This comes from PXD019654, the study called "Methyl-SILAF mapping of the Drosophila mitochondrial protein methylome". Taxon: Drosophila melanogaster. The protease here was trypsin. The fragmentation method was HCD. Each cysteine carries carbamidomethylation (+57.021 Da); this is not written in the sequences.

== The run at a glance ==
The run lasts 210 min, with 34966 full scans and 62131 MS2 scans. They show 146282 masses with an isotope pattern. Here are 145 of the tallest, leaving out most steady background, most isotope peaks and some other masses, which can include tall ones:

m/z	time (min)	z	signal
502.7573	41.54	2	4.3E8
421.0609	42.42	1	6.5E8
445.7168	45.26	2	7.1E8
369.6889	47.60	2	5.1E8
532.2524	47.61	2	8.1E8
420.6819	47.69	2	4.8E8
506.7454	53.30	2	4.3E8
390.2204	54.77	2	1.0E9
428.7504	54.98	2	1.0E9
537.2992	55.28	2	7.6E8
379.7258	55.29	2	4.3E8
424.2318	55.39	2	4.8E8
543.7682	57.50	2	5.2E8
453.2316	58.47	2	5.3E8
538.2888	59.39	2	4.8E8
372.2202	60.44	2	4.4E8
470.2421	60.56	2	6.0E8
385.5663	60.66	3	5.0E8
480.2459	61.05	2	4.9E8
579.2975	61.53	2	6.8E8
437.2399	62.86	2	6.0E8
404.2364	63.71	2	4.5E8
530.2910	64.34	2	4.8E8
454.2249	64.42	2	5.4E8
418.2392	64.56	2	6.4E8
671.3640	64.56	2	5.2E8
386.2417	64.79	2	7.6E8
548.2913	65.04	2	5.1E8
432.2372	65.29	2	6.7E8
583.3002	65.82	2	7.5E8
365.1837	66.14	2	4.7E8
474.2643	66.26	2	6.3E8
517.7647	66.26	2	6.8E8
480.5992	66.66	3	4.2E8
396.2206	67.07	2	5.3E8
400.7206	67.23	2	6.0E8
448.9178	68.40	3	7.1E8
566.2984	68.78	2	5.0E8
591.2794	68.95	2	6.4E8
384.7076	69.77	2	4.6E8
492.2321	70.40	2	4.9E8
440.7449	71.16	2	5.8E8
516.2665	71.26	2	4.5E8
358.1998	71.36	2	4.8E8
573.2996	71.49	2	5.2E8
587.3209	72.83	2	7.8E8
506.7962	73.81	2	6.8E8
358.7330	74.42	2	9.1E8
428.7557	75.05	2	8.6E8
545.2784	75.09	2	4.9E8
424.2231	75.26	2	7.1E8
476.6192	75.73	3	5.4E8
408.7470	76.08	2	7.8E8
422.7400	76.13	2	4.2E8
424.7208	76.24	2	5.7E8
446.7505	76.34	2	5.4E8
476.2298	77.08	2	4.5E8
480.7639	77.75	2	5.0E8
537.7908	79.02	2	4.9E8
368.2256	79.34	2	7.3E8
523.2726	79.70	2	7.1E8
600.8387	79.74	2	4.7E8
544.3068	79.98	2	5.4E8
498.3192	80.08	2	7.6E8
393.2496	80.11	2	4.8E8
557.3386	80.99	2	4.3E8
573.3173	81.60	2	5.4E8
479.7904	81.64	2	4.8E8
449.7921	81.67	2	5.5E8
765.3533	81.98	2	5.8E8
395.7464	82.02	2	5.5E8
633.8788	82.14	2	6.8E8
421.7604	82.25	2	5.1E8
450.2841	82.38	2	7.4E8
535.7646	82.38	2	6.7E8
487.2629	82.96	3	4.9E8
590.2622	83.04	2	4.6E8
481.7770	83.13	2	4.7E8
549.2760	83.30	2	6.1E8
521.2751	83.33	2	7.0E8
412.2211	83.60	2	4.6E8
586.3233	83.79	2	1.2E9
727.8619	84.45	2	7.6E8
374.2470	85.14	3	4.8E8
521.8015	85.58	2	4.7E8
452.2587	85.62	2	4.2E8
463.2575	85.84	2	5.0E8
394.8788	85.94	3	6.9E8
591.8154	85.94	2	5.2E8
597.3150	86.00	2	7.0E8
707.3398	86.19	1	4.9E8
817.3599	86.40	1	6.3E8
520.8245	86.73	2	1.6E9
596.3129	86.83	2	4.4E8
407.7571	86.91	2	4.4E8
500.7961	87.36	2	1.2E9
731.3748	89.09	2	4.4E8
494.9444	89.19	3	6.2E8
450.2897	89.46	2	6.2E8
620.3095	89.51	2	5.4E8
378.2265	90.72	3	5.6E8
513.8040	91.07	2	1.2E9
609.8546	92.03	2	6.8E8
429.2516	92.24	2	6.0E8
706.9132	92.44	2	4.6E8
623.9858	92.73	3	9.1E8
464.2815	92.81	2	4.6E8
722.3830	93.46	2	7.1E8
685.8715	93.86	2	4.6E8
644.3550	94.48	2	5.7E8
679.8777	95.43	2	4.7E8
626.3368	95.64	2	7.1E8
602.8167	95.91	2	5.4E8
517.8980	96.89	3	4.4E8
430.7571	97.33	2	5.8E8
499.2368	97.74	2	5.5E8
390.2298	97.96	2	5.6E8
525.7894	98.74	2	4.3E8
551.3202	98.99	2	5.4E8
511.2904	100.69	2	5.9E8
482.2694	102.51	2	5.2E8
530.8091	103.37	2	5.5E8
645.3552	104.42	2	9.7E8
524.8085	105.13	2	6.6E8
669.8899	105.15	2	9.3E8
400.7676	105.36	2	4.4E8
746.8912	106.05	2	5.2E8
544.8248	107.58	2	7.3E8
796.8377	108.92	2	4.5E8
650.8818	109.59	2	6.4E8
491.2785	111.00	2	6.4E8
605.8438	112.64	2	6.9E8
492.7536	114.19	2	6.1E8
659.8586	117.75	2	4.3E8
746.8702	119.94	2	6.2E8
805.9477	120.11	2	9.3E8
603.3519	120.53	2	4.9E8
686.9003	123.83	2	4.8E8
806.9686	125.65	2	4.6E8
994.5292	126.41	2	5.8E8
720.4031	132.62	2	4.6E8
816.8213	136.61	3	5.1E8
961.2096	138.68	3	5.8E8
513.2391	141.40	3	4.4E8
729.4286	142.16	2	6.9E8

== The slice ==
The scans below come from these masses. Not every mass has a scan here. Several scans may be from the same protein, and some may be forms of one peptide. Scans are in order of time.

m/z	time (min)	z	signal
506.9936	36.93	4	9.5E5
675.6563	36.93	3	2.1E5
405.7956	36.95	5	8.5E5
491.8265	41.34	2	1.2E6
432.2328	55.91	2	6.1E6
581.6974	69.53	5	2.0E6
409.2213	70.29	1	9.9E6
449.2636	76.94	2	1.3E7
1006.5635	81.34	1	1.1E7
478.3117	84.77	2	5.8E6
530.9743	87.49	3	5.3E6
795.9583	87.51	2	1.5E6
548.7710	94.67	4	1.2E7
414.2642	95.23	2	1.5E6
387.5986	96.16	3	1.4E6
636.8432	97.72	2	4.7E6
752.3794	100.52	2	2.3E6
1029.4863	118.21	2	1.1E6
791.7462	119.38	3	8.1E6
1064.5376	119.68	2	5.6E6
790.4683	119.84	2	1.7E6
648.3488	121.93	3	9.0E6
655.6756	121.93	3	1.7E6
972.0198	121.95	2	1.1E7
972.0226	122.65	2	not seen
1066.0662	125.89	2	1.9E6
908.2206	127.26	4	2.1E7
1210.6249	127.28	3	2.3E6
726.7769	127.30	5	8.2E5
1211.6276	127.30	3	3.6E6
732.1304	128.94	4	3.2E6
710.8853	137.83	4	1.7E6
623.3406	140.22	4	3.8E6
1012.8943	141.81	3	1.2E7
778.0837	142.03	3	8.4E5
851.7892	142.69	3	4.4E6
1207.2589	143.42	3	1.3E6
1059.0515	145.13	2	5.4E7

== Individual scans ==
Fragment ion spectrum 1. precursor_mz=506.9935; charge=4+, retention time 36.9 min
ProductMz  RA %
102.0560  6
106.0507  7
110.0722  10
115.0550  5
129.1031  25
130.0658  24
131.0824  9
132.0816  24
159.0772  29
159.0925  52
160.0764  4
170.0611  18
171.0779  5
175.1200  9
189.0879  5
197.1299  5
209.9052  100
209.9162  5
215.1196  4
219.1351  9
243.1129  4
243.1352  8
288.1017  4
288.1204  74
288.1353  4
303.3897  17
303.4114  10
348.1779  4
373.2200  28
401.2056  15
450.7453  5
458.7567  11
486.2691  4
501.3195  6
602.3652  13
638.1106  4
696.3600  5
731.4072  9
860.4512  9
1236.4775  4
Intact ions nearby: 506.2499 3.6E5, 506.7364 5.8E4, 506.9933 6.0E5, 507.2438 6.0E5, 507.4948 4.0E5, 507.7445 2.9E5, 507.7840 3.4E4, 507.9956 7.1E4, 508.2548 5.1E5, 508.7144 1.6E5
Peptide candidates:
  WTDGSSHKEHEETKPTR: 0.99
Source protein: Su(P) protein (mPges2, O77287)
Assigned peaks: y1 175.1200 | y3 373.2200 | y4 501.3195 | y5 602.3652 | y6 731.4072 | y7 860.4512 | y11^2 696.3600 | b2 288.1353 | immonium E 102.0560 | immonium H 110.0722 | immonium W 159.0925

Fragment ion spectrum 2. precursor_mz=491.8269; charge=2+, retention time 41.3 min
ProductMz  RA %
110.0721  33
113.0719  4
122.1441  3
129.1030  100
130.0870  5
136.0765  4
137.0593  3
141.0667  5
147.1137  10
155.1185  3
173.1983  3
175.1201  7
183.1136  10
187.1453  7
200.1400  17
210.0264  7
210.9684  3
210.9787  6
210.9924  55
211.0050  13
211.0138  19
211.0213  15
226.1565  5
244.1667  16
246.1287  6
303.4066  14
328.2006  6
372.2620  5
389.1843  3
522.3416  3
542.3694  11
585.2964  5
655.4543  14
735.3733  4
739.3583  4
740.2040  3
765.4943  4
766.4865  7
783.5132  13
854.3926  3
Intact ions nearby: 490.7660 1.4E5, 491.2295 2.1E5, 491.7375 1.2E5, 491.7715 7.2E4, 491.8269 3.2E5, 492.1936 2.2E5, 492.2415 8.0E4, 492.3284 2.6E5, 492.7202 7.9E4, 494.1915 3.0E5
Peptide candidates:
  AKQLGLKPK: 0.99
Source protein: acetyl-CoA C-acyltransferase (Mtpbeta, Q9W1H8)
Assigned peaks: y1 147.1137 | y2 244.1667 | y3 372.2620 | y5 542.3694 | y6 655.4543 | y7 783.5132 | b2 200.1400 | b3 328.2006 | y1-18 129.1030 | y1-17 130.0870 | y2-18 226.1565 | y7-17 766.4865 | b2-17 183.1136

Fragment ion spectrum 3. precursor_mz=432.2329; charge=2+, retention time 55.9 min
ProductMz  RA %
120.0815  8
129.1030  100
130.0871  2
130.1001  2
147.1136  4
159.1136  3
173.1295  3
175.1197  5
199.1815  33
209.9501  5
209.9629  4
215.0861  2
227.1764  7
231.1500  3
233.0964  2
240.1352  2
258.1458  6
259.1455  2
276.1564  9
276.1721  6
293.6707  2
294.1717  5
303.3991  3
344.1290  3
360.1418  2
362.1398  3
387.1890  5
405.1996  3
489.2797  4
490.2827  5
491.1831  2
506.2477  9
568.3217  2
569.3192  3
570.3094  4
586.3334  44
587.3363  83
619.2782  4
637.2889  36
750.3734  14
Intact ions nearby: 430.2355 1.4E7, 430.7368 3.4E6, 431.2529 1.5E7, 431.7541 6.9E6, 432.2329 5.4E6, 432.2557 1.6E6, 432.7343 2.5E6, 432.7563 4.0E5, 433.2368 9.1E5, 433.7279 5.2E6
Peptide candidates:
  IIMTEEK: 0.99
Source protein: acetyl-CoA C-acyltransferase (Mtpbeta, Q9W1H8)
Assigned peaks: y1 147.1136 | y2 276.1564 | y3 405.1996 | y4 506.2477 | y5 637.2889 | y6 750.3734 | b2 227.1764 | y1-18 129.1030 | y1-17 130.0871 | y2-18 258.1458 | y3-18 387.1890 | y5-18 619.2782 | a2 199.1815 | int(MTE-18) 344.1290 | int(TEE) 360.1418 | int(MTE) 362.1398 | int(MTEE) 491.1831

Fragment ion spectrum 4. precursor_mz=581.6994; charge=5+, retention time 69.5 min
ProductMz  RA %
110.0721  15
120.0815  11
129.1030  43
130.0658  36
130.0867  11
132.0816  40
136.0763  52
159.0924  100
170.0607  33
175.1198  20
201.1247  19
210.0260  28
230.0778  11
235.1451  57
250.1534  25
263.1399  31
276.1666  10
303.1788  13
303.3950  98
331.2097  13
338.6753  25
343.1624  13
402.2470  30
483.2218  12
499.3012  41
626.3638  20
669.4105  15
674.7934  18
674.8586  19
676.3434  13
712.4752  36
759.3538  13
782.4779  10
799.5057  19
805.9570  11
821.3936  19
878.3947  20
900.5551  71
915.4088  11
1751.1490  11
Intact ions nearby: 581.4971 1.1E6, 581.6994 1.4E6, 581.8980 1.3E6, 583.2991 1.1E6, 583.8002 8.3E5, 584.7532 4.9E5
Peptide candidates:
  WTDGSSHKEHEETKPTRLDGIPAGVR selected as M+1: 0.60
Source protein: Su(P) protein (mPges2, O77287), if the peptide is right
Assigned peaks: y1 175.1198 | y3 331.2097 | y4 402.2470 | y5 499.3012 | y5^2 250.1534 | y7 669.4105 | y12^2 626.3638 | immonium H 110.0721 | immonium W 159.0924

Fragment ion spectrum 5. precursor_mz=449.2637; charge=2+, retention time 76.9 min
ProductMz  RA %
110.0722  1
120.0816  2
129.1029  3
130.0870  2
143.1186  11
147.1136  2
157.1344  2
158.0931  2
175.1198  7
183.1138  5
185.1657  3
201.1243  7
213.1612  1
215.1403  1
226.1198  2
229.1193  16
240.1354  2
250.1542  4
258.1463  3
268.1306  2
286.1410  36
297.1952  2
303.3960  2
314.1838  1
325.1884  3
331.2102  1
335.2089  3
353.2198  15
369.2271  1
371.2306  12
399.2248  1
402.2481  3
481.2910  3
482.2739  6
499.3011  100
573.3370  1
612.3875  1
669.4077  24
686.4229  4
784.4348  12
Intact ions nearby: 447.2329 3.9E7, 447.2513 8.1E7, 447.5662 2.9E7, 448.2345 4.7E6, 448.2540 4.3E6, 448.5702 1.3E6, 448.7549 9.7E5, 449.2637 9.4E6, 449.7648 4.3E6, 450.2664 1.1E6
Peptide candidates:
  LDGIPAGVR: 0.99
Source protein: Su(P) protein (mPges2, O77287)
Assigned peaks: y1 175.1198 | y3 331.2102 | y4 402.2481 | y5 499.3011 | y5^2 250.1542 | y6 612.3875 | y7 669.4077 | y7^2 335.2089 | y8 784.4348 | b2 229.1193 | b3 286.1410 | b4 399.2248 | y1-17 158.0931 | y3-17 314.1838 | y5-17 482.2739 | b3-18 268.1306 | a2 201.1243 | a3 258.1463 | a4 371.2306 | int(PAG) 226.1198 | int(PAGV) 325.1884

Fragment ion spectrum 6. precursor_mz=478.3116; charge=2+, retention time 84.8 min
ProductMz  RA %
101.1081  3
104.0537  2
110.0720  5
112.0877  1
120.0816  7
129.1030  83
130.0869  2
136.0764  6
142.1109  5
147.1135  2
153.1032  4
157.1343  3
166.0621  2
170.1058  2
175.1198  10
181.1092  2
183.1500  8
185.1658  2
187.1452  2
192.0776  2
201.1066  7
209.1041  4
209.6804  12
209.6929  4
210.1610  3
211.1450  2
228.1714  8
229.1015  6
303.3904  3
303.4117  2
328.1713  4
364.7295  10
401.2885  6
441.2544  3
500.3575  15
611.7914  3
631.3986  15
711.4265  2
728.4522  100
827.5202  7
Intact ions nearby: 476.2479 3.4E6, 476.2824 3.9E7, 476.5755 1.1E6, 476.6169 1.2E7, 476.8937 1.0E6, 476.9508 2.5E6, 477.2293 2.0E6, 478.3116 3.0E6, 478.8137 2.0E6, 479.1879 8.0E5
Peptide candidates:
  KVPMVLIR: 0.99
Source protein: Su(P) protein (mPges2, O77287)
Assigned peaks: y1 175.1198 | y3 401.2885 | y4 500.3575 | y5 631.3986 | y6 728.4522 | y6^2 364.7295 | y7 827.5202 | b2 228.1714 | y6-17 711.4265 | b2-18 210.1610 | b2-17 211.1450 | a1 101.1081 | int(PM-28) 201.1066 | int(PM) 229.1015 | int(VPM) 328.1713 | int(PMVL) 441.2544 | immonium M 104.0537 | immonium R-17 112.0877

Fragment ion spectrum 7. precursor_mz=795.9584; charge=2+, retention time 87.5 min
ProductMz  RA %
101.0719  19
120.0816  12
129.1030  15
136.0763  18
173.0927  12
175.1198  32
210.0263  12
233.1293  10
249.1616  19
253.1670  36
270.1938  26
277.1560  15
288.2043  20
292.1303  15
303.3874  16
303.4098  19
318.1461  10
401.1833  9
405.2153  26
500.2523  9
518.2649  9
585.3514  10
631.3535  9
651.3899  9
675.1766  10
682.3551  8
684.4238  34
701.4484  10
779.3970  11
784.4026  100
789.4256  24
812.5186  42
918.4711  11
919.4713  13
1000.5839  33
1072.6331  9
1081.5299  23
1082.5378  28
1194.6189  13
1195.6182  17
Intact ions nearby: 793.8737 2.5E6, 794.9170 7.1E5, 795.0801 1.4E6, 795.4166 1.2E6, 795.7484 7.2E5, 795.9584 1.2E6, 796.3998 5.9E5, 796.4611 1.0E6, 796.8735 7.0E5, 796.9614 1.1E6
Peptide candidates:
  LRPAFVKPYGTVTAA: 0.90
Source protein: acetyl-CoA C-acyltransferase (Mtpbeta, Q9W1H8)
Assigned peaks: y8 779.3970 | b2 270.1938 | b5 585.3514 | b6 684.4238 | b7 812.5186 | b9 1072.6331 | b2-17 253.1670 | int(PYG) 318.1461 | int(PYGTV) 518.2649 | immonium F 120.0816 | immonium Y 136.0763

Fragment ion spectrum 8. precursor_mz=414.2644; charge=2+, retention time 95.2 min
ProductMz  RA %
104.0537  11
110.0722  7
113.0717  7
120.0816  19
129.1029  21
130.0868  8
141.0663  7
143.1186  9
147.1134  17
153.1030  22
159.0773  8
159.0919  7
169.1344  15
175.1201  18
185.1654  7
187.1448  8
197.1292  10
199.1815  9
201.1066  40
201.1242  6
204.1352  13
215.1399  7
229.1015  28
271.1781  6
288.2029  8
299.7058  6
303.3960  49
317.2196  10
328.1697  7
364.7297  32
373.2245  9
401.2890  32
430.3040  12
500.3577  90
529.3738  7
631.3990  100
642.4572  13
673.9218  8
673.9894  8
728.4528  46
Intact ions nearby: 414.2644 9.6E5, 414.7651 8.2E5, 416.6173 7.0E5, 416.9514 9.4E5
Relative to scan 6, this peptide measures about 128.09 Da lighter. Shared peaks include scan 6's y1, y3, y4, y5, y6 and y6^2.
Peptide candidates:
  VPMVLIR: 0.99
Source protein: Su(P) protein (mPges2, O77287)
Assigned peaks: y1 175.1201 | y2 288.2029 | y3 401.2890 | y4 500.3577 | y5 631.3990 | y6 728.4528 | y6^2 364.7297 | b2 197.1292 | b3 328.1697 | y2-17 271.1781 | a2 169.1344 | int(PM-28) 201.1066 | int(PM) 229.1015 | immonium M 104.0537

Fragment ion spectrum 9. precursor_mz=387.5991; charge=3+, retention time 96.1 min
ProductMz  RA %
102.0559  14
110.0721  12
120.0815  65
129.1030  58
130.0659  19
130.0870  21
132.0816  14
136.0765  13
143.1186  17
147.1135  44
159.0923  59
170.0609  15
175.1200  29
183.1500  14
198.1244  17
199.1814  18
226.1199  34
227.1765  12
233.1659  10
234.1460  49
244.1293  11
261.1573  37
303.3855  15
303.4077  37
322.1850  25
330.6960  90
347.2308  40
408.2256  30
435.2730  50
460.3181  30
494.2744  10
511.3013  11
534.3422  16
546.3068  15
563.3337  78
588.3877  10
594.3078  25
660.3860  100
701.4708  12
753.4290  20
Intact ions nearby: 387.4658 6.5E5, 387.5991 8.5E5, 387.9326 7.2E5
Peptide candidates:
  KKIFALILSK: 0.99
Source protein: Su(P) protein (mPges2, O77287)
Assigned peaks: y1 147.1135 | y2 234.1460 | y3 347.2308 | y4 460.3181 | b2^2 129.1030 | b5 588.3877 | b6 701.4708 | y1-17 130.0870 | immonium F 120.0815

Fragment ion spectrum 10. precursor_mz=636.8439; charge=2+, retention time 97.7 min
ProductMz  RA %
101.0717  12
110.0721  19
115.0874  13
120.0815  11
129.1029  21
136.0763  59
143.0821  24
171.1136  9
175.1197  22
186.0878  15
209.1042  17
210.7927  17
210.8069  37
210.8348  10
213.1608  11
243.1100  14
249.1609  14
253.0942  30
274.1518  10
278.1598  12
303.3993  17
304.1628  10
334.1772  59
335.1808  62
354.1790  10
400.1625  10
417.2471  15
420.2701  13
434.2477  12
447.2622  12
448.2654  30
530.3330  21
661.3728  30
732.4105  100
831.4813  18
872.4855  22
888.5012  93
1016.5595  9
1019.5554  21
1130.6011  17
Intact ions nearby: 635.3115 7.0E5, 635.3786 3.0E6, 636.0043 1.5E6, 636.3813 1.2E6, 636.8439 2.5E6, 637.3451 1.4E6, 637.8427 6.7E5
Peptide candidates:
  AAGGQGVAMLIER: 0.99
Source protein: acetyl-CoA C-acyltransferase (Mtpbeta, Q9W1H8)
Assigned peaks: y1 175.1197 | y2 304.1628 | y3 417.2471 | y4 530.3330 | y5 661.3728 | y6 732.4105 | y7 831.4813 | y8 888.5012 | y9 1016.5595 | y11 1130.6011 | b2 143.0821 | a2 115.0874 | int(AGG) 186.0878 | int(GGQ) 243.1100 | immonium Q 101.0717

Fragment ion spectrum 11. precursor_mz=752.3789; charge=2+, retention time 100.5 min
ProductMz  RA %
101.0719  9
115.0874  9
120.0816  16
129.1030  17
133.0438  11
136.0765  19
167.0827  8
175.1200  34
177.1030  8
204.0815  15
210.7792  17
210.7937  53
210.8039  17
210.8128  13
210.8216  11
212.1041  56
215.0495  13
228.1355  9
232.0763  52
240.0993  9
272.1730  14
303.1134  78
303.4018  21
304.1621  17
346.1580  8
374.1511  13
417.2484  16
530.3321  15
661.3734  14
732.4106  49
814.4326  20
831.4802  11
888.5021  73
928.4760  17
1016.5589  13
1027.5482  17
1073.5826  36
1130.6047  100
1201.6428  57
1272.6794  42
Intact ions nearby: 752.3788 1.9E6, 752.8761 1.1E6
Against scan 10, this peptide measures about 231.07 Da heavier. Shared peaks include that scan's y3, y4, y5, y6, y7, y8, y9 and y11. Shifted by that mass: scan 10's b2 to 374.1511 (b4 here).
Peptide candidates:
  ACAAGGQGVAMLIER: 0.99
Source protein: acetyl-CoA C-acyltransferase (Mtpbeta, Q9W1H8)
Assigned peaks: y1 175.1200 | y2 304.1621 | y3 417.2484 | y4 530.3321 | y5 661.3734 | y6 732.4106 | y7 831.4802 | y8 888.5021 | y9 1016.5589 | y10 1073.5826 | y11 1130.6047 | y12 1201.6428 | y13 1272.6794 | b2 232.0763 | b3 303.1134 | b4 374.1511 | a2 204.0815 | a4 346.1580 | int(GVA) 228.1355 | immonium Q 101.0719 | immonium C(cam) 133.0438

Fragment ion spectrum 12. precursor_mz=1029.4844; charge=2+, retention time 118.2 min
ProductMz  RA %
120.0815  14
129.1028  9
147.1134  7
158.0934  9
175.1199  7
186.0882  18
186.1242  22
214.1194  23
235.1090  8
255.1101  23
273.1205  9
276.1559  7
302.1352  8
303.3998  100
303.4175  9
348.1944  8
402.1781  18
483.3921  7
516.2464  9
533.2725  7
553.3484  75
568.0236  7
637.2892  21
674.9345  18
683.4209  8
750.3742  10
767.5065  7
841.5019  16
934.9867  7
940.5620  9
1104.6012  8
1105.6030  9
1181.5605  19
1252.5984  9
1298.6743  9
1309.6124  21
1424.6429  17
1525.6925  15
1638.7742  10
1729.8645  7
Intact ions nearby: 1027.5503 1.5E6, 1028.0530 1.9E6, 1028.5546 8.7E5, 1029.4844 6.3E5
Relative to scan 3, this peptide measures about 1194.50 Da heavier. Recurring here: that scan's y1, y2, y5 and y6.
Peptide candidates:
  NASFLTDGASACIIMTEEK: 0.99
Source protein: acetyl-CoA C-acyltransferase (Mtpbeta, Q9W1H8)
Assigned peaks: y1 147.1134 | y2 276.1559 | y5 637.2892 | y6 750.3742 | y10 1181.5605 | y11 1252.5984 | y12 1309.6124 | y13 1424.6429 | y14 1525.6925 | y15 1638.7742 | b2 186.0882 | b3 273.1205 | b5 533.2725 | y1-18 129.1028 | b3-18 255.1101 | b4-18 402.1781 | b5-17 516.2464 | a2 158.0934 | int(SFL) 348.1944 | immonium F 120.0815

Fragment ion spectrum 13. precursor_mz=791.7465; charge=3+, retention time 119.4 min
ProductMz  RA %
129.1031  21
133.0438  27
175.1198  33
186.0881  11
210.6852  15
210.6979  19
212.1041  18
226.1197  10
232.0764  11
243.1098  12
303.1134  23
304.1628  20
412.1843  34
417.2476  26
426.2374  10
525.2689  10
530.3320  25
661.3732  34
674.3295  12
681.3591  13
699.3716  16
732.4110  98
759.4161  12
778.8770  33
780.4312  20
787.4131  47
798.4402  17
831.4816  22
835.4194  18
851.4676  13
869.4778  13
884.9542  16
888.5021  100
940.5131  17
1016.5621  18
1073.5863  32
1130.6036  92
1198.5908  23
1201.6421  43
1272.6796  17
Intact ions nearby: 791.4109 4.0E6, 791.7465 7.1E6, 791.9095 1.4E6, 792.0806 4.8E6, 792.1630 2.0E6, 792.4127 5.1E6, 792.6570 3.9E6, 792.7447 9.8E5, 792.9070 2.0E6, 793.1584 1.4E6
Peptide candidates:
  EDGKLGVVAACAAGGQGVAMLIER selected as M+1: 0.99
Source protein: acetyl-CoA C-acyltransferase (Mtpbeta, Q9W1H8)
Assigned peaks: y1 175.1198 | y2 304.1628 | y3 417.2476 | y4 530.3320 | y5 661.3732 | y6 732.4110 | y7 831.4816 | y8 888.5021 | y9 1016.5621 | y10 1073.5863 | y11 1130.6036 | y12 1201.6421 | y13 1272.6796 | b7 699.3716 | b8 798.4402 | b9 869.4778 | b10 940.5131 | b4-18 412.1843 | b5-18 525.2689 | b7-18 681.3591 | b8-18 780.4312 | b9-18 851.4676 | b9-18^2 426.2374 | int(GQ) 186.0881 | int(AC) 232.0764 | int(GGQ) 243.1098 | int(AAC) 303.1134 | immonium C(cam) 133.0438

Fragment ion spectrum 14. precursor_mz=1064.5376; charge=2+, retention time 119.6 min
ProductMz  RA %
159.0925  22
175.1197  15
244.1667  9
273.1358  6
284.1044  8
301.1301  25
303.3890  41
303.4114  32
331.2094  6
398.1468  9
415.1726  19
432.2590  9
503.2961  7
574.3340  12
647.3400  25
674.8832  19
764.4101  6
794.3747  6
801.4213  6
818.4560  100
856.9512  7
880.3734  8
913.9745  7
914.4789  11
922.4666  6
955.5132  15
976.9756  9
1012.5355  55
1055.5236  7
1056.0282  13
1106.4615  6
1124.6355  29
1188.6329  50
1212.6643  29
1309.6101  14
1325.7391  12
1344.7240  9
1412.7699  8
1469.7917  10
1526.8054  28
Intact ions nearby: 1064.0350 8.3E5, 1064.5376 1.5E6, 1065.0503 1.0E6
Peptide candidates:
  WNNWGGSLSIGHPFAATGVR selected as M+1: 0.99
Source protein: acetyl-CoA C-acyltransferase (Mtpbeta, Q9W1H8)
Assigned peaks: y1 175.1197 | y3 331.2094 | y4 432.2590 | y5 503.2961 | y6 574.3340 | y8 818.4560 | y9 955.5132 | y10 1012.5355 | y12 1212.6643 | y13 1325.7391 | y14 1412.7699 | y15 1469.7917 | y16 1526.8054 | y17^2 856.9512 | y18^2 913.9745 | b2 301.1301 | b3 415.1726 | b12 1309.6101 | b19^2 976.9756 | y8-17 801.4213 | b2-17 284.1044 | b3-17 398.1468 | a2 273.1358 | parent-17^2 1055.5236 | immonium W 159.0925 | y18^2 isotope 914.4789 | parent-17^2 isotope 1056.0282

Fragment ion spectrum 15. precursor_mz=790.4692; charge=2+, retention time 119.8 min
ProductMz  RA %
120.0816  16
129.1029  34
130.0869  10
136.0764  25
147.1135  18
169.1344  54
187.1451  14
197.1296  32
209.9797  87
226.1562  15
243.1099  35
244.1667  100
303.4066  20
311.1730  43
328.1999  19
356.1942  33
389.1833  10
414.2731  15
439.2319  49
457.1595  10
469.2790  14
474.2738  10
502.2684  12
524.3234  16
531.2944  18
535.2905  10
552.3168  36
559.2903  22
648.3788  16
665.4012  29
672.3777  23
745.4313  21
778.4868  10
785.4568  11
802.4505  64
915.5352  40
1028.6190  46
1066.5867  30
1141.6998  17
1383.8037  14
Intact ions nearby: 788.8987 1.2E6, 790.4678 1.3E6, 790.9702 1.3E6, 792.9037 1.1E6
Peptide candidates:
  PVNQLLLGPAYGIPK: 0.99
Source protein: acetyl-CoA C-acyltransferase (Mtpbeta, Q9W1H8)
Assigned peaks: y1 147.1135 | y2 244.1667 | y4 414.2731 | y6 648.3788 | y7 745.4313 | y8 802.4505 | y9 915.5352 | y10 1028.6190 | y11 1141.6998 | y13 1383.8037 | b2 197.1296 | b3 311.1730 | b4 439.2319 | b5 552.3168 | b6 665.4012 | b7 778.4868 | y1-18 129.1029 | y1-17 130.0869 | y2-18 226.1562 | b5-17 535.2905 | a2 169.1344 | a5 524.3234 | int(NQ) 243.1099 | int(NQL) 356.1942 | int(GPAY) 389.1833 | int(NQLL) 469.2790 | int(PAYGI) 502.2684 | immonium Y 136.0764

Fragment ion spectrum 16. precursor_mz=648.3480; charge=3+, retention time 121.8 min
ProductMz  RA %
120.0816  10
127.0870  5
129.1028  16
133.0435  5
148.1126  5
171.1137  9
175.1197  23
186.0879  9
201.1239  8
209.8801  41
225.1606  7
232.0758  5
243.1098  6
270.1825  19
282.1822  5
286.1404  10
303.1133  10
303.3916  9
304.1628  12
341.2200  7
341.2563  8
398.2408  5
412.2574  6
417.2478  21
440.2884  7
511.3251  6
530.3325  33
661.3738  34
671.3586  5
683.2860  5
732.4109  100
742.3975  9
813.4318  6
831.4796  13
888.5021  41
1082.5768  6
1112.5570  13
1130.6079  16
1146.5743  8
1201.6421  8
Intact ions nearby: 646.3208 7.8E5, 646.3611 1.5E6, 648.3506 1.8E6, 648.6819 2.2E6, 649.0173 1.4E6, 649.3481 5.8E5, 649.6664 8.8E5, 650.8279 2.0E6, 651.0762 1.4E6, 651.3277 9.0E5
Relative to scan 11, the neutral mass is about 439.28 Da heavier. Shared peaks include scan 11's y3, y4, y5, y6, y7, y8, y11 and y12. Moved by the same mass: that scan's b2 to 671.3586 (b7 here), b3 to 742.3975 (b8 here), b4 to 813.4318 (b9 here).
Peptide candidates:
  LGVVAACAAGGQGVAMLIER: 0.99
Source protein: acetyl-CoA C-acyltransferase (Mtpbeta, Q9W1H8)
Assigned peaks: y1 175.1197 | y2 304.1628 | y3 417.2478 | y4 530.3325 | y5 661.3738 | y6 732.4109 | y7 831.4796 | y8 888.5021 | y11 1130.6079 | y12 1201.6421 | b2 171.1137 | b3 270.1825 | b5 440.2884 | b6 511.3251 | b7 671.3586 | b8 742.3975 | b9 813.4318 | b13 1112.5570 | int(GQ) 186.0879 | int(AC) 232.0758 | int(GGQ) 243.1098 | int(AAC) 303.1133 | int(VVAA) 341.2200 | immonium C(cam) 133.0435

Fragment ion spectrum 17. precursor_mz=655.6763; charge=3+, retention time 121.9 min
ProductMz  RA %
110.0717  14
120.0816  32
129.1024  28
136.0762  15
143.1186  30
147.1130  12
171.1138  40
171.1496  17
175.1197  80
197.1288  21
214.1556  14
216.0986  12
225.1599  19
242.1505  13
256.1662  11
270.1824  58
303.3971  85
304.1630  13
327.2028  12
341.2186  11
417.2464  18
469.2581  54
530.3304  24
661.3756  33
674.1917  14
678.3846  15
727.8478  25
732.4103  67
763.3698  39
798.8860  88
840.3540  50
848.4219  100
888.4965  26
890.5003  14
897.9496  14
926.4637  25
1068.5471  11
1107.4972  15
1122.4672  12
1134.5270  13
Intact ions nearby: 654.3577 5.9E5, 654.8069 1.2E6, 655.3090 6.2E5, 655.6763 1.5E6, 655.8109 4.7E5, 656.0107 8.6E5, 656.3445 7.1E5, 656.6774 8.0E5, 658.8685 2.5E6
Peptide candidates: no reliable match

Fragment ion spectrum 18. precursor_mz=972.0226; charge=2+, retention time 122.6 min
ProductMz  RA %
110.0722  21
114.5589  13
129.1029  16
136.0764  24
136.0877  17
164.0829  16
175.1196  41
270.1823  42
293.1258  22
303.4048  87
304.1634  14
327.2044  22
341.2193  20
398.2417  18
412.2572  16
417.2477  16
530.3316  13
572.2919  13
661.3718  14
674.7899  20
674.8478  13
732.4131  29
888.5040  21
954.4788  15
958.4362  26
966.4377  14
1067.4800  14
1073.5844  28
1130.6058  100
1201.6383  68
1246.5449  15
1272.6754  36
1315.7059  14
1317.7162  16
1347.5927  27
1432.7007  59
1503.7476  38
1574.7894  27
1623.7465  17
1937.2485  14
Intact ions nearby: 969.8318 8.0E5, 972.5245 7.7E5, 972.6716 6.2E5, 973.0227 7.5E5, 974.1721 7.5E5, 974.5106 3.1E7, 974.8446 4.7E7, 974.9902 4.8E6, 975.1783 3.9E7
The same neutral mass as scan 16, in a different charge state. Recurring here: scan 16's y2, y3, y4, y5, y6, y8, y11 and y12.
Peptide candidates:
  LGVVAACAAGGQGVAMLIER: 0.99
Source protein: acetyl-CoA C-acyltransferase (Mtpbeta, Q9W1H8)
Assigned peaks: y1 175.1196 | y2 304.1634 | y3 417.2477 | y4 530.3316 | y5 661.3718 | y6 732.4131 | y8 888.5040 | y10 1073.5844 | y11 1130.6058 | y12 1201.6383 | y13 1272.6754 | y14 1432.7007 | y15 1503.7476 | y16 1574.7894 | b3 270.1823 | int(GVVA) 327.2044 | int(VVAA) 341.2193

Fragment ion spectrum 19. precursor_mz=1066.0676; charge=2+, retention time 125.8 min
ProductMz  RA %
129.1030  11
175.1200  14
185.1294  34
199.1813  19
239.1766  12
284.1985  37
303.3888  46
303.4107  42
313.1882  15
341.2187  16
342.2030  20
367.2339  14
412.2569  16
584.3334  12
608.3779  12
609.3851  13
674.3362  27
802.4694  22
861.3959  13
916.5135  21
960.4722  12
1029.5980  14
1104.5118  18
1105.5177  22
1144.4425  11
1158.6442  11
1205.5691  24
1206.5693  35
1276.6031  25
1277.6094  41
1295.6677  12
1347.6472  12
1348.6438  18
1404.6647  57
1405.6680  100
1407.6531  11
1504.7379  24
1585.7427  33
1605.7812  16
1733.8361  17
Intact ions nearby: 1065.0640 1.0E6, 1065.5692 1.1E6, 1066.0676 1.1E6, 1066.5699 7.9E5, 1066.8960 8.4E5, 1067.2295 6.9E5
Peptide candidates:
  LAVLGATVGAATGSVYTMYQR selected as M+2: 0.99
Source protein: Su(P) protein (mPges2, O77287)
Assigned peaks: y1 175.1200 | y6 861.3959 | y7 960.4722 | y9 1104.5118 | y10 1205.5691 | y11 1276.6031 | y12 1347.6472 | y13 1404.6647 | b2 185.1294 | b3 284.1985 | b7-18 608.3779 | int(AVLG) 341.2187 | b7-18 isotope 609.3851 | y9 isotope 1105.5177 | y10 isotope 1206.5693 | y11 isotope 1277.6094 | y12 isotope 1348.6438 | y13 isotope 1405.6680

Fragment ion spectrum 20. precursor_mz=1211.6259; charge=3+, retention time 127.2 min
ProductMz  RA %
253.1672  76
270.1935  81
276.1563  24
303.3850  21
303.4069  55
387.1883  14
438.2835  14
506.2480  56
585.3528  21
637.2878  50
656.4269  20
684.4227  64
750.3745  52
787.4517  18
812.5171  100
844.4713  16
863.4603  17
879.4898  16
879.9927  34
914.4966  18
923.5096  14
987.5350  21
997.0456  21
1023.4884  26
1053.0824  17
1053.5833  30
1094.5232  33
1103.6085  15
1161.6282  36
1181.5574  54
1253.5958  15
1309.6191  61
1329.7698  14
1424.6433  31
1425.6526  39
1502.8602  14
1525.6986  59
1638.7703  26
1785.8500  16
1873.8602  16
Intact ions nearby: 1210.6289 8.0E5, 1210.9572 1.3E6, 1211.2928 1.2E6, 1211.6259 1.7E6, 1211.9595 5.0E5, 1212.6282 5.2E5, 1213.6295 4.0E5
Peptide candidates:
  LRPAFVKPYGTVTAANASFLTDGASACIIMTEEK selected as M+3: 0.65
  LRPAFVKPYGTVTAAN[Deamidated]ASFLTDGASACIIMTEEK selected as M+2: 0.35
Source protein: acetyl-CoA C-acyltransferase (Mtpbeta, Q9W1H8)
Assigned peaks (best match): y2 276.1563 | y4 506.2480 | y5 637.2878 | y6 750.3745 | y7 863.4603 | y8 1023.4884 | y9 1094.5232 | y10 1181.5574 | y12 1309.6191 | y13 1424.6433 | y14 1525.6986 | y15 1638.7703 | y16 1785.8500 | b2 270.1935 | b4 438.2835 | b5 585.3528 | b6 684.4227 | b7 812.5171 | b12 1329.7698 | b17^2 879.4898 | b20^2 1053.0824 | b21^2 1103.6085 | y3-18 387.1883 | b2-17 253.1672 | b18-17^2 914.4966 | b19-18^2 987.5350 | a6 656.4269 | b17^2 isotope 879.9927 | b20^2 isotope 1053.5833 | y13 isotope 1425.6526

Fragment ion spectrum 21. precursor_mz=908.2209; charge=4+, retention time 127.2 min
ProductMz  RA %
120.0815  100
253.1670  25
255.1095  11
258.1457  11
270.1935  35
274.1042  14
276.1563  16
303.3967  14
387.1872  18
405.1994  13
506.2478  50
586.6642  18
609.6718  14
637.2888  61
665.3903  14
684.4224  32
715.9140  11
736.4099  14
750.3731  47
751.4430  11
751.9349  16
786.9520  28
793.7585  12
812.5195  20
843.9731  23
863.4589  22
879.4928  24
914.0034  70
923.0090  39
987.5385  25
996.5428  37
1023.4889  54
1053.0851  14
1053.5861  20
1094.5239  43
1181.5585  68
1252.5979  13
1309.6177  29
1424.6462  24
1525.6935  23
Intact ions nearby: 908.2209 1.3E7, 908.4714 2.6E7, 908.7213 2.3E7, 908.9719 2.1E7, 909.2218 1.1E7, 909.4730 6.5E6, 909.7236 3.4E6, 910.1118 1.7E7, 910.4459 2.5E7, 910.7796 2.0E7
Relative to scan 12, the neutral mass is about 1571.90 Da heavier. Shared peaks include scan 12's y2, y5, y6, y10, y11, y12, y13 and y14.
Peptide candidates:
  LRPAFVKPYGTVTAANASFLTDGASACIIMTEEK: 0.99
Source protein: acetyl-CoA C-acyltransferase (Mtpbeta, Q9W1H8)
Assigned peaks: y2 276.1563 | y3 405.1994 | y4 506.2478 | y5 637.2888 | y6 750.3731 | y7 863.4589 | y8 1023.4889 | y9 1094.5239 | y10 1181.5585 | y11 1252.5979 | y12 1309.6177 | y13 1424.6462 | y14 1525.6935 | b2 270.1935 | b6 684.4224 | b7 812.5195 | b12^2 665.3903 | b13^2 715.9140 | b15^2 786.9520 | b16^2 843.9731 | b17^2 879.4928 | b17^3 586.6642 | b18^2 923.0090 | b19^2 996.5428 | b20^2 1053.0851 | y2-18 258.1457 | y3-18 387.1872 | b2-17 253.1670 | b18-18^2 914.0034 | b19-18^2 987.5385 | int(TDG) 274.1042 | immonium F 120.0815 | b20^2 isotope 1053.5861

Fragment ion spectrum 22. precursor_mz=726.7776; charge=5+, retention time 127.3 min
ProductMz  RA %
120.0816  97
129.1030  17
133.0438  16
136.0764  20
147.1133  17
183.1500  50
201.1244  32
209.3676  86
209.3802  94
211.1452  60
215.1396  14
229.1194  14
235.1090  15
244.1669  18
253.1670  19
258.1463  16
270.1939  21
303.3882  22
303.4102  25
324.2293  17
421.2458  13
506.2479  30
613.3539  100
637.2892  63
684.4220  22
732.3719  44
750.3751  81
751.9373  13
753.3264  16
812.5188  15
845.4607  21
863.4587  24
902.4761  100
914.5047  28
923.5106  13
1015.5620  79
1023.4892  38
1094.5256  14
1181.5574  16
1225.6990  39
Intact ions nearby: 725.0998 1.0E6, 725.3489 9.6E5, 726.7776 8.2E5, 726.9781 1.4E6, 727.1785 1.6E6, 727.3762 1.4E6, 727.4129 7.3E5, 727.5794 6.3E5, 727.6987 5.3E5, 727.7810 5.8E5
Same neutral mass as scan 21, in a different charge state and at about the same time. The peaks in common include scan 21's b7, y4, y5, y6, y7, y8, y9 and y10.
Peptide candidates:
  LRPAFVKPYGTVTAANASFLTDGASACIIMTEEK: 0.90
Source protein: acetyl-CoA C-acyltransferase (Mtpbeta, Q9W1H8)
Assigned peaks: y1 147.1133 | y4 506.2479 | y5 637.2892 | y6 750.3751 | y7 863.4587 | y8 1023.4892 | y9 1094.5256 | y10 1181.5574 | b2 270.1939 | b6 684.4220 | b7 812.5188 | y1-18 129.1030 | y2-18 258.1463 | b2-17 253.1670 | immonium F 120.0816 | immonium C(cam) 133.0438 | immonium Y 136.0764

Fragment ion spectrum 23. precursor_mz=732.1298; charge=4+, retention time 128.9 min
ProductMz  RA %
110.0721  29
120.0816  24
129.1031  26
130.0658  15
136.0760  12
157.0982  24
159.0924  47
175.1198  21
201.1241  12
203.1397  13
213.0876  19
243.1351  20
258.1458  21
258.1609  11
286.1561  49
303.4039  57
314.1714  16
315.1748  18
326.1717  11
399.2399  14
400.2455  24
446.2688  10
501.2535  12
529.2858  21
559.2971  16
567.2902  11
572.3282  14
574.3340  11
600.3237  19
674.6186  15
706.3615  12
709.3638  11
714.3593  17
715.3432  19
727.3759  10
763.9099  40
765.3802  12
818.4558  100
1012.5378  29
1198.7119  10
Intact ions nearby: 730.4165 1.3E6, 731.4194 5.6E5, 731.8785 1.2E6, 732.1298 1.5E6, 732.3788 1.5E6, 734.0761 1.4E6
Peptide candidates:
  VGTPDLSKWNNWGGSLSIGHPFAATGVR selected as M+1: 0.85
Source protein: acetyl-CoA C-acyltransferase (Mtpbeta, Q9W1H8)
Assigned peaks: y1 175.1198 | y6 574.3340 | y8 818.4558 | y10 1012.5378 | y16^2 763.9099 | b2 157.0982 | b3 258.1458 | a2 129.1031 | parent-18^4 727.3759 | int(LS) 201.1241 | int(PD) 213.0876 | int(PDL) 326.1717 | immonium H 110.0721 | immonium F 120.0816 | immonium W 159.0924

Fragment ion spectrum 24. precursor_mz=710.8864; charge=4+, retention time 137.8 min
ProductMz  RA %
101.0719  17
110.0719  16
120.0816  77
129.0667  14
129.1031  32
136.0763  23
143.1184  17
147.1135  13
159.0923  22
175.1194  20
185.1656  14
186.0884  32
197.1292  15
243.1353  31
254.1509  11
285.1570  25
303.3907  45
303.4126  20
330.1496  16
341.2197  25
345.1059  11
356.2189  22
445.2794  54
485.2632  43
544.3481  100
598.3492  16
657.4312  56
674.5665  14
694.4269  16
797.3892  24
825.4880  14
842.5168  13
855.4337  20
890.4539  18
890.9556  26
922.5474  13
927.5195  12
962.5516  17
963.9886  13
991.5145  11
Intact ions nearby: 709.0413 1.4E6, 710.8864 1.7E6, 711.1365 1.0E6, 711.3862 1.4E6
Peptide candidates:
  AGLTLKDIDSWEIHEAFAGQIVANLK selected as M+1: 0.90
Source protein: acetyl-CoA C-acyltransferase (Mtpbeta, Q9W1H8)
Assigned peaks: y1 147.1135 | y4 445.2794 | y5 544.3481 | y6 657.4312 | y8 842.5168 | b2 129.0667 | b9 927.5195 | b16^2 890.4539 | b17^2 963.9886 | y1-18 129.1031 | y8-17 825.4880 | a2 101.0719 | int(GQ) 186.0884 | int(EI) 243.1353 | int(VAN) 285.1570 | int(QIV) 341.2197 | immonium H 110.0719 | immonium F 120.0816 | immonium W 159.0923 | b16^2 isotope 890.9556

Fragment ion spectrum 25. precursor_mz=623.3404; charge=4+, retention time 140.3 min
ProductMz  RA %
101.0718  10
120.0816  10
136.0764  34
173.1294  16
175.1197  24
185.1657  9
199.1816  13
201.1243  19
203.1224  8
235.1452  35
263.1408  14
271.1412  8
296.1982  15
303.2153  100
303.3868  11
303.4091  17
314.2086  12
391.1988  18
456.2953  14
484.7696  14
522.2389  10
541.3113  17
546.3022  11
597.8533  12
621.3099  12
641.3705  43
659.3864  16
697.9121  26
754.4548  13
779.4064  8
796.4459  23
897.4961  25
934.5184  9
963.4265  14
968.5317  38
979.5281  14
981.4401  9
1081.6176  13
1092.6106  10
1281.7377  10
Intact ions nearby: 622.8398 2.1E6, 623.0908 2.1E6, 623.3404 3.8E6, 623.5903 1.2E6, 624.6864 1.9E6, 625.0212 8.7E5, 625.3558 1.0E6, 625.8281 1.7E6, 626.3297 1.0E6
Peptide candidates:
  YVQMVDSSAIISLIATHLQDKR selected as M+2: 0.99
Source protein: Su(P) protein (mPges2, O77287)
Assigned peaks: y1 175.1197 | y2 303.2153 | y4 546.3022 | y5 659.3864 | y6 796.4459 | y7 897.4961 | y8 968.5317 | y8^2 484.7696 | y9 1081.6176 | y9^2 541.3113 | y10^2 597.8533 | y11 1281.7377 | y11^2 641.3705 | y12^2 697.9121 | y13^2 754.4548 | y17^2 934.5184 | b2 263.1408 | b3 391.1988 | b4 522.2389 | b5 621.3099 | b9 981.4401 | b9-18 963.4265 | a2 235.1452 | int(IS-28) 173.1294 | int(IS) 201.1243 | int(IIS-18) 296.1982 | int(IIS) 314.2086 | immonium Q 101.0718 | immonium Y 136.0764

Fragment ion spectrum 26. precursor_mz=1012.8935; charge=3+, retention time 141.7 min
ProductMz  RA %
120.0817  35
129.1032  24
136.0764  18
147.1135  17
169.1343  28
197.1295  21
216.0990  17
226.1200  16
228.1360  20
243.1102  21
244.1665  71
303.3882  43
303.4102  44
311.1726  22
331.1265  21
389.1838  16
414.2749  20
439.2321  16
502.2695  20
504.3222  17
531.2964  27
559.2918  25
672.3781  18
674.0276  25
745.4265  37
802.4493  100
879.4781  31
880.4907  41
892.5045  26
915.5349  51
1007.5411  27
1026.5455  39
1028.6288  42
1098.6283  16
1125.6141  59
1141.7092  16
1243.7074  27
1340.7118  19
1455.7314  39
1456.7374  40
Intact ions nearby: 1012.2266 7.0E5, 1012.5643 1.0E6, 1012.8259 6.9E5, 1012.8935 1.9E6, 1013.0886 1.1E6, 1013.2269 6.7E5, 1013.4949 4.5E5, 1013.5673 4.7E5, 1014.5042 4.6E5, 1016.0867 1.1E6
Peptide candidates:
  AYLRDFLFVSQDPVNQLLLGPAYGIPK selected as M+2: 0.95
Source protein: acetyl-CoA C-acyltransferase (Mtpbeta, Q9W1H8)
Assigned peaks: y1 147.1135 | y2 244.1665 | y4 414.2749 | y7 745.4265 | y8 802.4493 | y9 915.5349 | y10 1028.6288 | y11 1141.7092 | b7 879.4781 | b8 1026.5455 | b9 1125.6141 | b11 1340.7118 | b12 1455.7314 | y1-18 129.1032 | int(PV-28) 169.1343 | int(PV) 197.1295 | int(SQ) 216.0990 | int(GPA) 226.1200 | int(NQ) 243.1102 | int(PVN) 311.1726 | int(SQD) 331.1265 | int(GPAY) 389.1838 | int(PVNQ) 439.2321 | int(PAYGI) 502.2695 | immonium F 120.0817 | immonium Y 136.0764 | b12 isotope 1456.7374

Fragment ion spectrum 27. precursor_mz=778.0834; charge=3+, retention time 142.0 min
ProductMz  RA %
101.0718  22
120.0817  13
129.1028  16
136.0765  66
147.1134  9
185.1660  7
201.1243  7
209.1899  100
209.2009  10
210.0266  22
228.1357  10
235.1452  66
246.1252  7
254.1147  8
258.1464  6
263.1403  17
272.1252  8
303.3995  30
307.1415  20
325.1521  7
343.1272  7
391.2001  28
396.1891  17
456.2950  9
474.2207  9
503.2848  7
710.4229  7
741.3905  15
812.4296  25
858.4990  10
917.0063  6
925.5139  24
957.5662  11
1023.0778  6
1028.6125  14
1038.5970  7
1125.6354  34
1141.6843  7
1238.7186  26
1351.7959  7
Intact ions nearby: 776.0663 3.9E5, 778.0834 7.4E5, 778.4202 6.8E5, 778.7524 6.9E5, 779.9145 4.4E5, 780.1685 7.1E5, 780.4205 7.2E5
Peptide candidates:
  YVQMVDSSAIISLIATHLQDK: 0.99
Source protein: Su(P) protein (mPges2, O77287)
Assigned peaks: y1 147.1134 | y4 503.2848 | y6 741.3905 | y7 812.4296 | y8 925.5139 | y9 1038.5970 | y10 1125.6354 | y11 1238.7186 | y12 1351.7959 | b2 263.1403 | b3 391.2001 | y1-18 129.1028 | a2 235.1452 | int(IS) 201.1243 | int(VQ) 228.1357 | immonium Q 101.0718 | immonium Y 136.0765

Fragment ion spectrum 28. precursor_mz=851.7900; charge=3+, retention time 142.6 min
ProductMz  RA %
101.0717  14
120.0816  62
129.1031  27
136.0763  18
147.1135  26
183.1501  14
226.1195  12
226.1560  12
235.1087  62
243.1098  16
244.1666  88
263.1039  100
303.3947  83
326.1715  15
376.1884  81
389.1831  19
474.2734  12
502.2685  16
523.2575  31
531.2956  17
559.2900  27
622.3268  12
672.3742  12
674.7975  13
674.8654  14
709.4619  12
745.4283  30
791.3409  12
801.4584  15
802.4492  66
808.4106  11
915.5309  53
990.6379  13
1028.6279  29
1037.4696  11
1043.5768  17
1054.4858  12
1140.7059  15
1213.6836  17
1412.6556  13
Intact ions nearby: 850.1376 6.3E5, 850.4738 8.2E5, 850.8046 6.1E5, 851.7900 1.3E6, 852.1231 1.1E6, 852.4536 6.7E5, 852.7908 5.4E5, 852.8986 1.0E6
Compared with scan 15, the neutral mass is about 973.42 Da heavier. The peaks in common include that scan's y1, y2, y7, y8, y9 and y10. Shifted by that mass: scan 15's b4 to 1412.6556 (b12 here).
Peptide candidates:
  DFLFVSQDPVNQLLLGPAYGIPK plus a sodium ion in place of a proton (+21.982 Da), site not determined: 0.90
Source protein: acetyl-CoA C-acyltransferase (Mtpbeta, Q9W1H8)
Assigned peaks: y1 147.1135 | y2 244.1666 | y7 745.4283 | y8 802.4492 | y9 915.5309 | y10 1028.6279 | b2 263.1039 | b3 376.1884 | b4 523.2575 | b5 622.3268 | b12 1412.6556 | y1-18 129.1031 | y2-18 226.1560 | a2 235.1087 | int(GPA) 226.1195 | int(NQ) 243.1098 | int(GPAY) 389.1831 | int(PAYGI) 502.2685 | immonium Q 101.0717 | immonium F 120.0816 | immonium Y 136.0763

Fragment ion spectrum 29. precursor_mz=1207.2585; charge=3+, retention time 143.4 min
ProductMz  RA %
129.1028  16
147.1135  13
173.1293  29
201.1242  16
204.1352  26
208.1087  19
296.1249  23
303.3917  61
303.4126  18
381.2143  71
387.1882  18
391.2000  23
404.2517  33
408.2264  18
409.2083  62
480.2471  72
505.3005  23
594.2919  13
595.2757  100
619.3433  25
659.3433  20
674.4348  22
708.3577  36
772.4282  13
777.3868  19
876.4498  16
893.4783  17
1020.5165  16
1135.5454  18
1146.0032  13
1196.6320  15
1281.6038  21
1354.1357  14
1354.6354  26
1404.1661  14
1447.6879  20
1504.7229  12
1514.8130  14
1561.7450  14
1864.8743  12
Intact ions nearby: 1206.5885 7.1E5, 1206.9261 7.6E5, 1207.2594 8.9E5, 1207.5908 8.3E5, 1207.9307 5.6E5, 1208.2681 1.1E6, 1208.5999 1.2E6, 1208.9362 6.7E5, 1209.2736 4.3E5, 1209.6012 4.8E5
Peptide candidates:
  QPSLADLSVFGVLSSMEGCQTFKDCLQNTSIGK selected as M+2: 0.85
Source protein: Su(P) protein (mPges2, O77287)
Assigned peaks: y1 147.1135 | y2 204.1352 | y4 404.2517 | y5 505.3005 | y6 619.3433 | y9 1020.5165 | y10 1135.5454 | y20^2 1146.0032 | y24^2 1354.1357 | y1-18 129.1028 | b2-18 208.1087 | b3-17 296.1249 | b4-18 408.2264 | b4-17 409.2083 | b5-17 480.2471 | b6-18 594.2919 | b6-17 595.2757 | b7-17 708.3577 | b9-18 893.4783 | b12-18 1196.6320 | int(SL-28) 173.1293 | int(SL) 201.1242 | int(SLAD) 387.1882 | int(FKD) 391.2000 | y24^2 isotope 1354.6354

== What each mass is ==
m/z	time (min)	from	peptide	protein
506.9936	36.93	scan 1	WTDGSSHKEHEETKPTR	mPges2
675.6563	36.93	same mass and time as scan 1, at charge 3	WTDGSSHKEHEETKPTR	mPges2
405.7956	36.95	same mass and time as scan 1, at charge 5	WTDGSSHKEHEETKPTR	mPges2
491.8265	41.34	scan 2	AKQLGLKPK	Mtpbeta
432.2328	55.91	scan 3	IIMTEEK	Mtpbeta
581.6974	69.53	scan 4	WTDGSSHKEHEETKPTRLDGIPAGVR selected as M+1 (uncertain)	mPges2, if the peptide is right
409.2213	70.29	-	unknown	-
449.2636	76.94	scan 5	LDGIPAGVR	mPges2
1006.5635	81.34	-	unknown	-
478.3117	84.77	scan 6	KVPMVLIR	mPges2
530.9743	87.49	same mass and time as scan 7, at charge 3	LRPAFVKPYGTVTAA	Mtpbeta
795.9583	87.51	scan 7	LRPAFVKPYGTVTAA	Mtpbeta
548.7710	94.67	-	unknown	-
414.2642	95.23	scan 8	VPMVLIR	mPges2
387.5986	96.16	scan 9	KKIFALILSK	mPges2
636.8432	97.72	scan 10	AAGGQGVAMLIER	Mtpbeta
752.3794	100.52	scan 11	ACAAGGQGVAMLIER	Mtpbeta
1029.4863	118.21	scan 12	NASFLTDGASACIIMTEEK	Mtpbeta
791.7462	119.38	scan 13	EDGKLGVVAACAAGGQGVAMLIER selected as M+1	Mtpbeta
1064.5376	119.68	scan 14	WNNWGGSLSIGHPFAATGVR selected as M+1	Mtpbeta
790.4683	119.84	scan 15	PVNQLLLGPAYGIPK	Mtpbeta
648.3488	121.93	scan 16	LGVVAACAAGGQGVAMLIER	Mtpbeta
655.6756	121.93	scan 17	unknown	-
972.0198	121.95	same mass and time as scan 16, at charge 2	LGVVAACAAGGQGVAMLIER	Mtpbeta
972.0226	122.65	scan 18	LGVVAACAAGGQGVAMLIER	Mtpbeta
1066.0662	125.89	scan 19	LAVLGATVGAATGSVYTMYQR selected as M+2	mPges2
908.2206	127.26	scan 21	LRPAFVKPYGTVTAANASFLTDGASACIIMTEEK	Mtpbeta
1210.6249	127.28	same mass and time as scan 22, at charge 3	LRPAFVKPYGTVTAANASFLTDGASACIIMTEEK	Mtpbeta
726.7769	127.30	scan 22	LRPAFVKPYGTVTAANASFLTDGASACIIMTEEK	Mtpbeta
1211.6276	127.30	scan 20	LRPAFVKPYGTVTAANASFLTDGASACIIMTEEK selected as M+3 (uncertain)	Mtpbeta
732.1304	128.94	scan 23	VGTPDLSKWNNWGGSLSIGHPFAATGVR selected as M+1	Mtpbeta
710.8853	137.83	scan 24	AGLTLKDIDSWEIHEAFAGQIVANLK selected as M+1	Mtpbeta
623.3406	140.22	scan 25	YVQMVDSSAIISLIATHLQDKR selected as M+2	mPges2
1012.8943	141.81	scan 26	AYLRDFLFVSQDPVNQLLLGPAYGIPK selected as M+2	Mtpbeta
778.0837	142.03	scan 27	YVQMVDSSAIISLIATHLQDK	mPges2
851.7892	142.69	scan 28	DFLFVSQDPVNQLLLGPAYGIPK, carrying a sodium ion in place of a proton (+21.982 Da) at an undetermined site	Mtpbeta
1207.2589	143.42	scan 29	QPSLADLSVFGVLSSMEGCQTFKDCLQNTSIGK selected as M+2	mPges2
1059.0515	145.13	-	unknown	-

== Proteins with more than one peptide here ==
- Scans 1, 5, 6, 8, 9, 19, 25, 27 and 29: 9 peptides of Su(P) protein (mPges2, O77287). These scans cover residues 63-109, 170-177, 183-204, 357-389 and 408-417 of its 419 residues. Scan 4 may belong here too.
- Scans 2, 3, 7, 10, 11, 12, 13, 14, 15, 16, 18, 20, 21, 22, 23, 24, 26 and 28: 15 peptides of acetyl-CoA C-acyltransferase (Mtpbeta, Q9W1H8). These scans cover residues 283-352, 357-382, 400-427 and 439-462 of its 469 residues.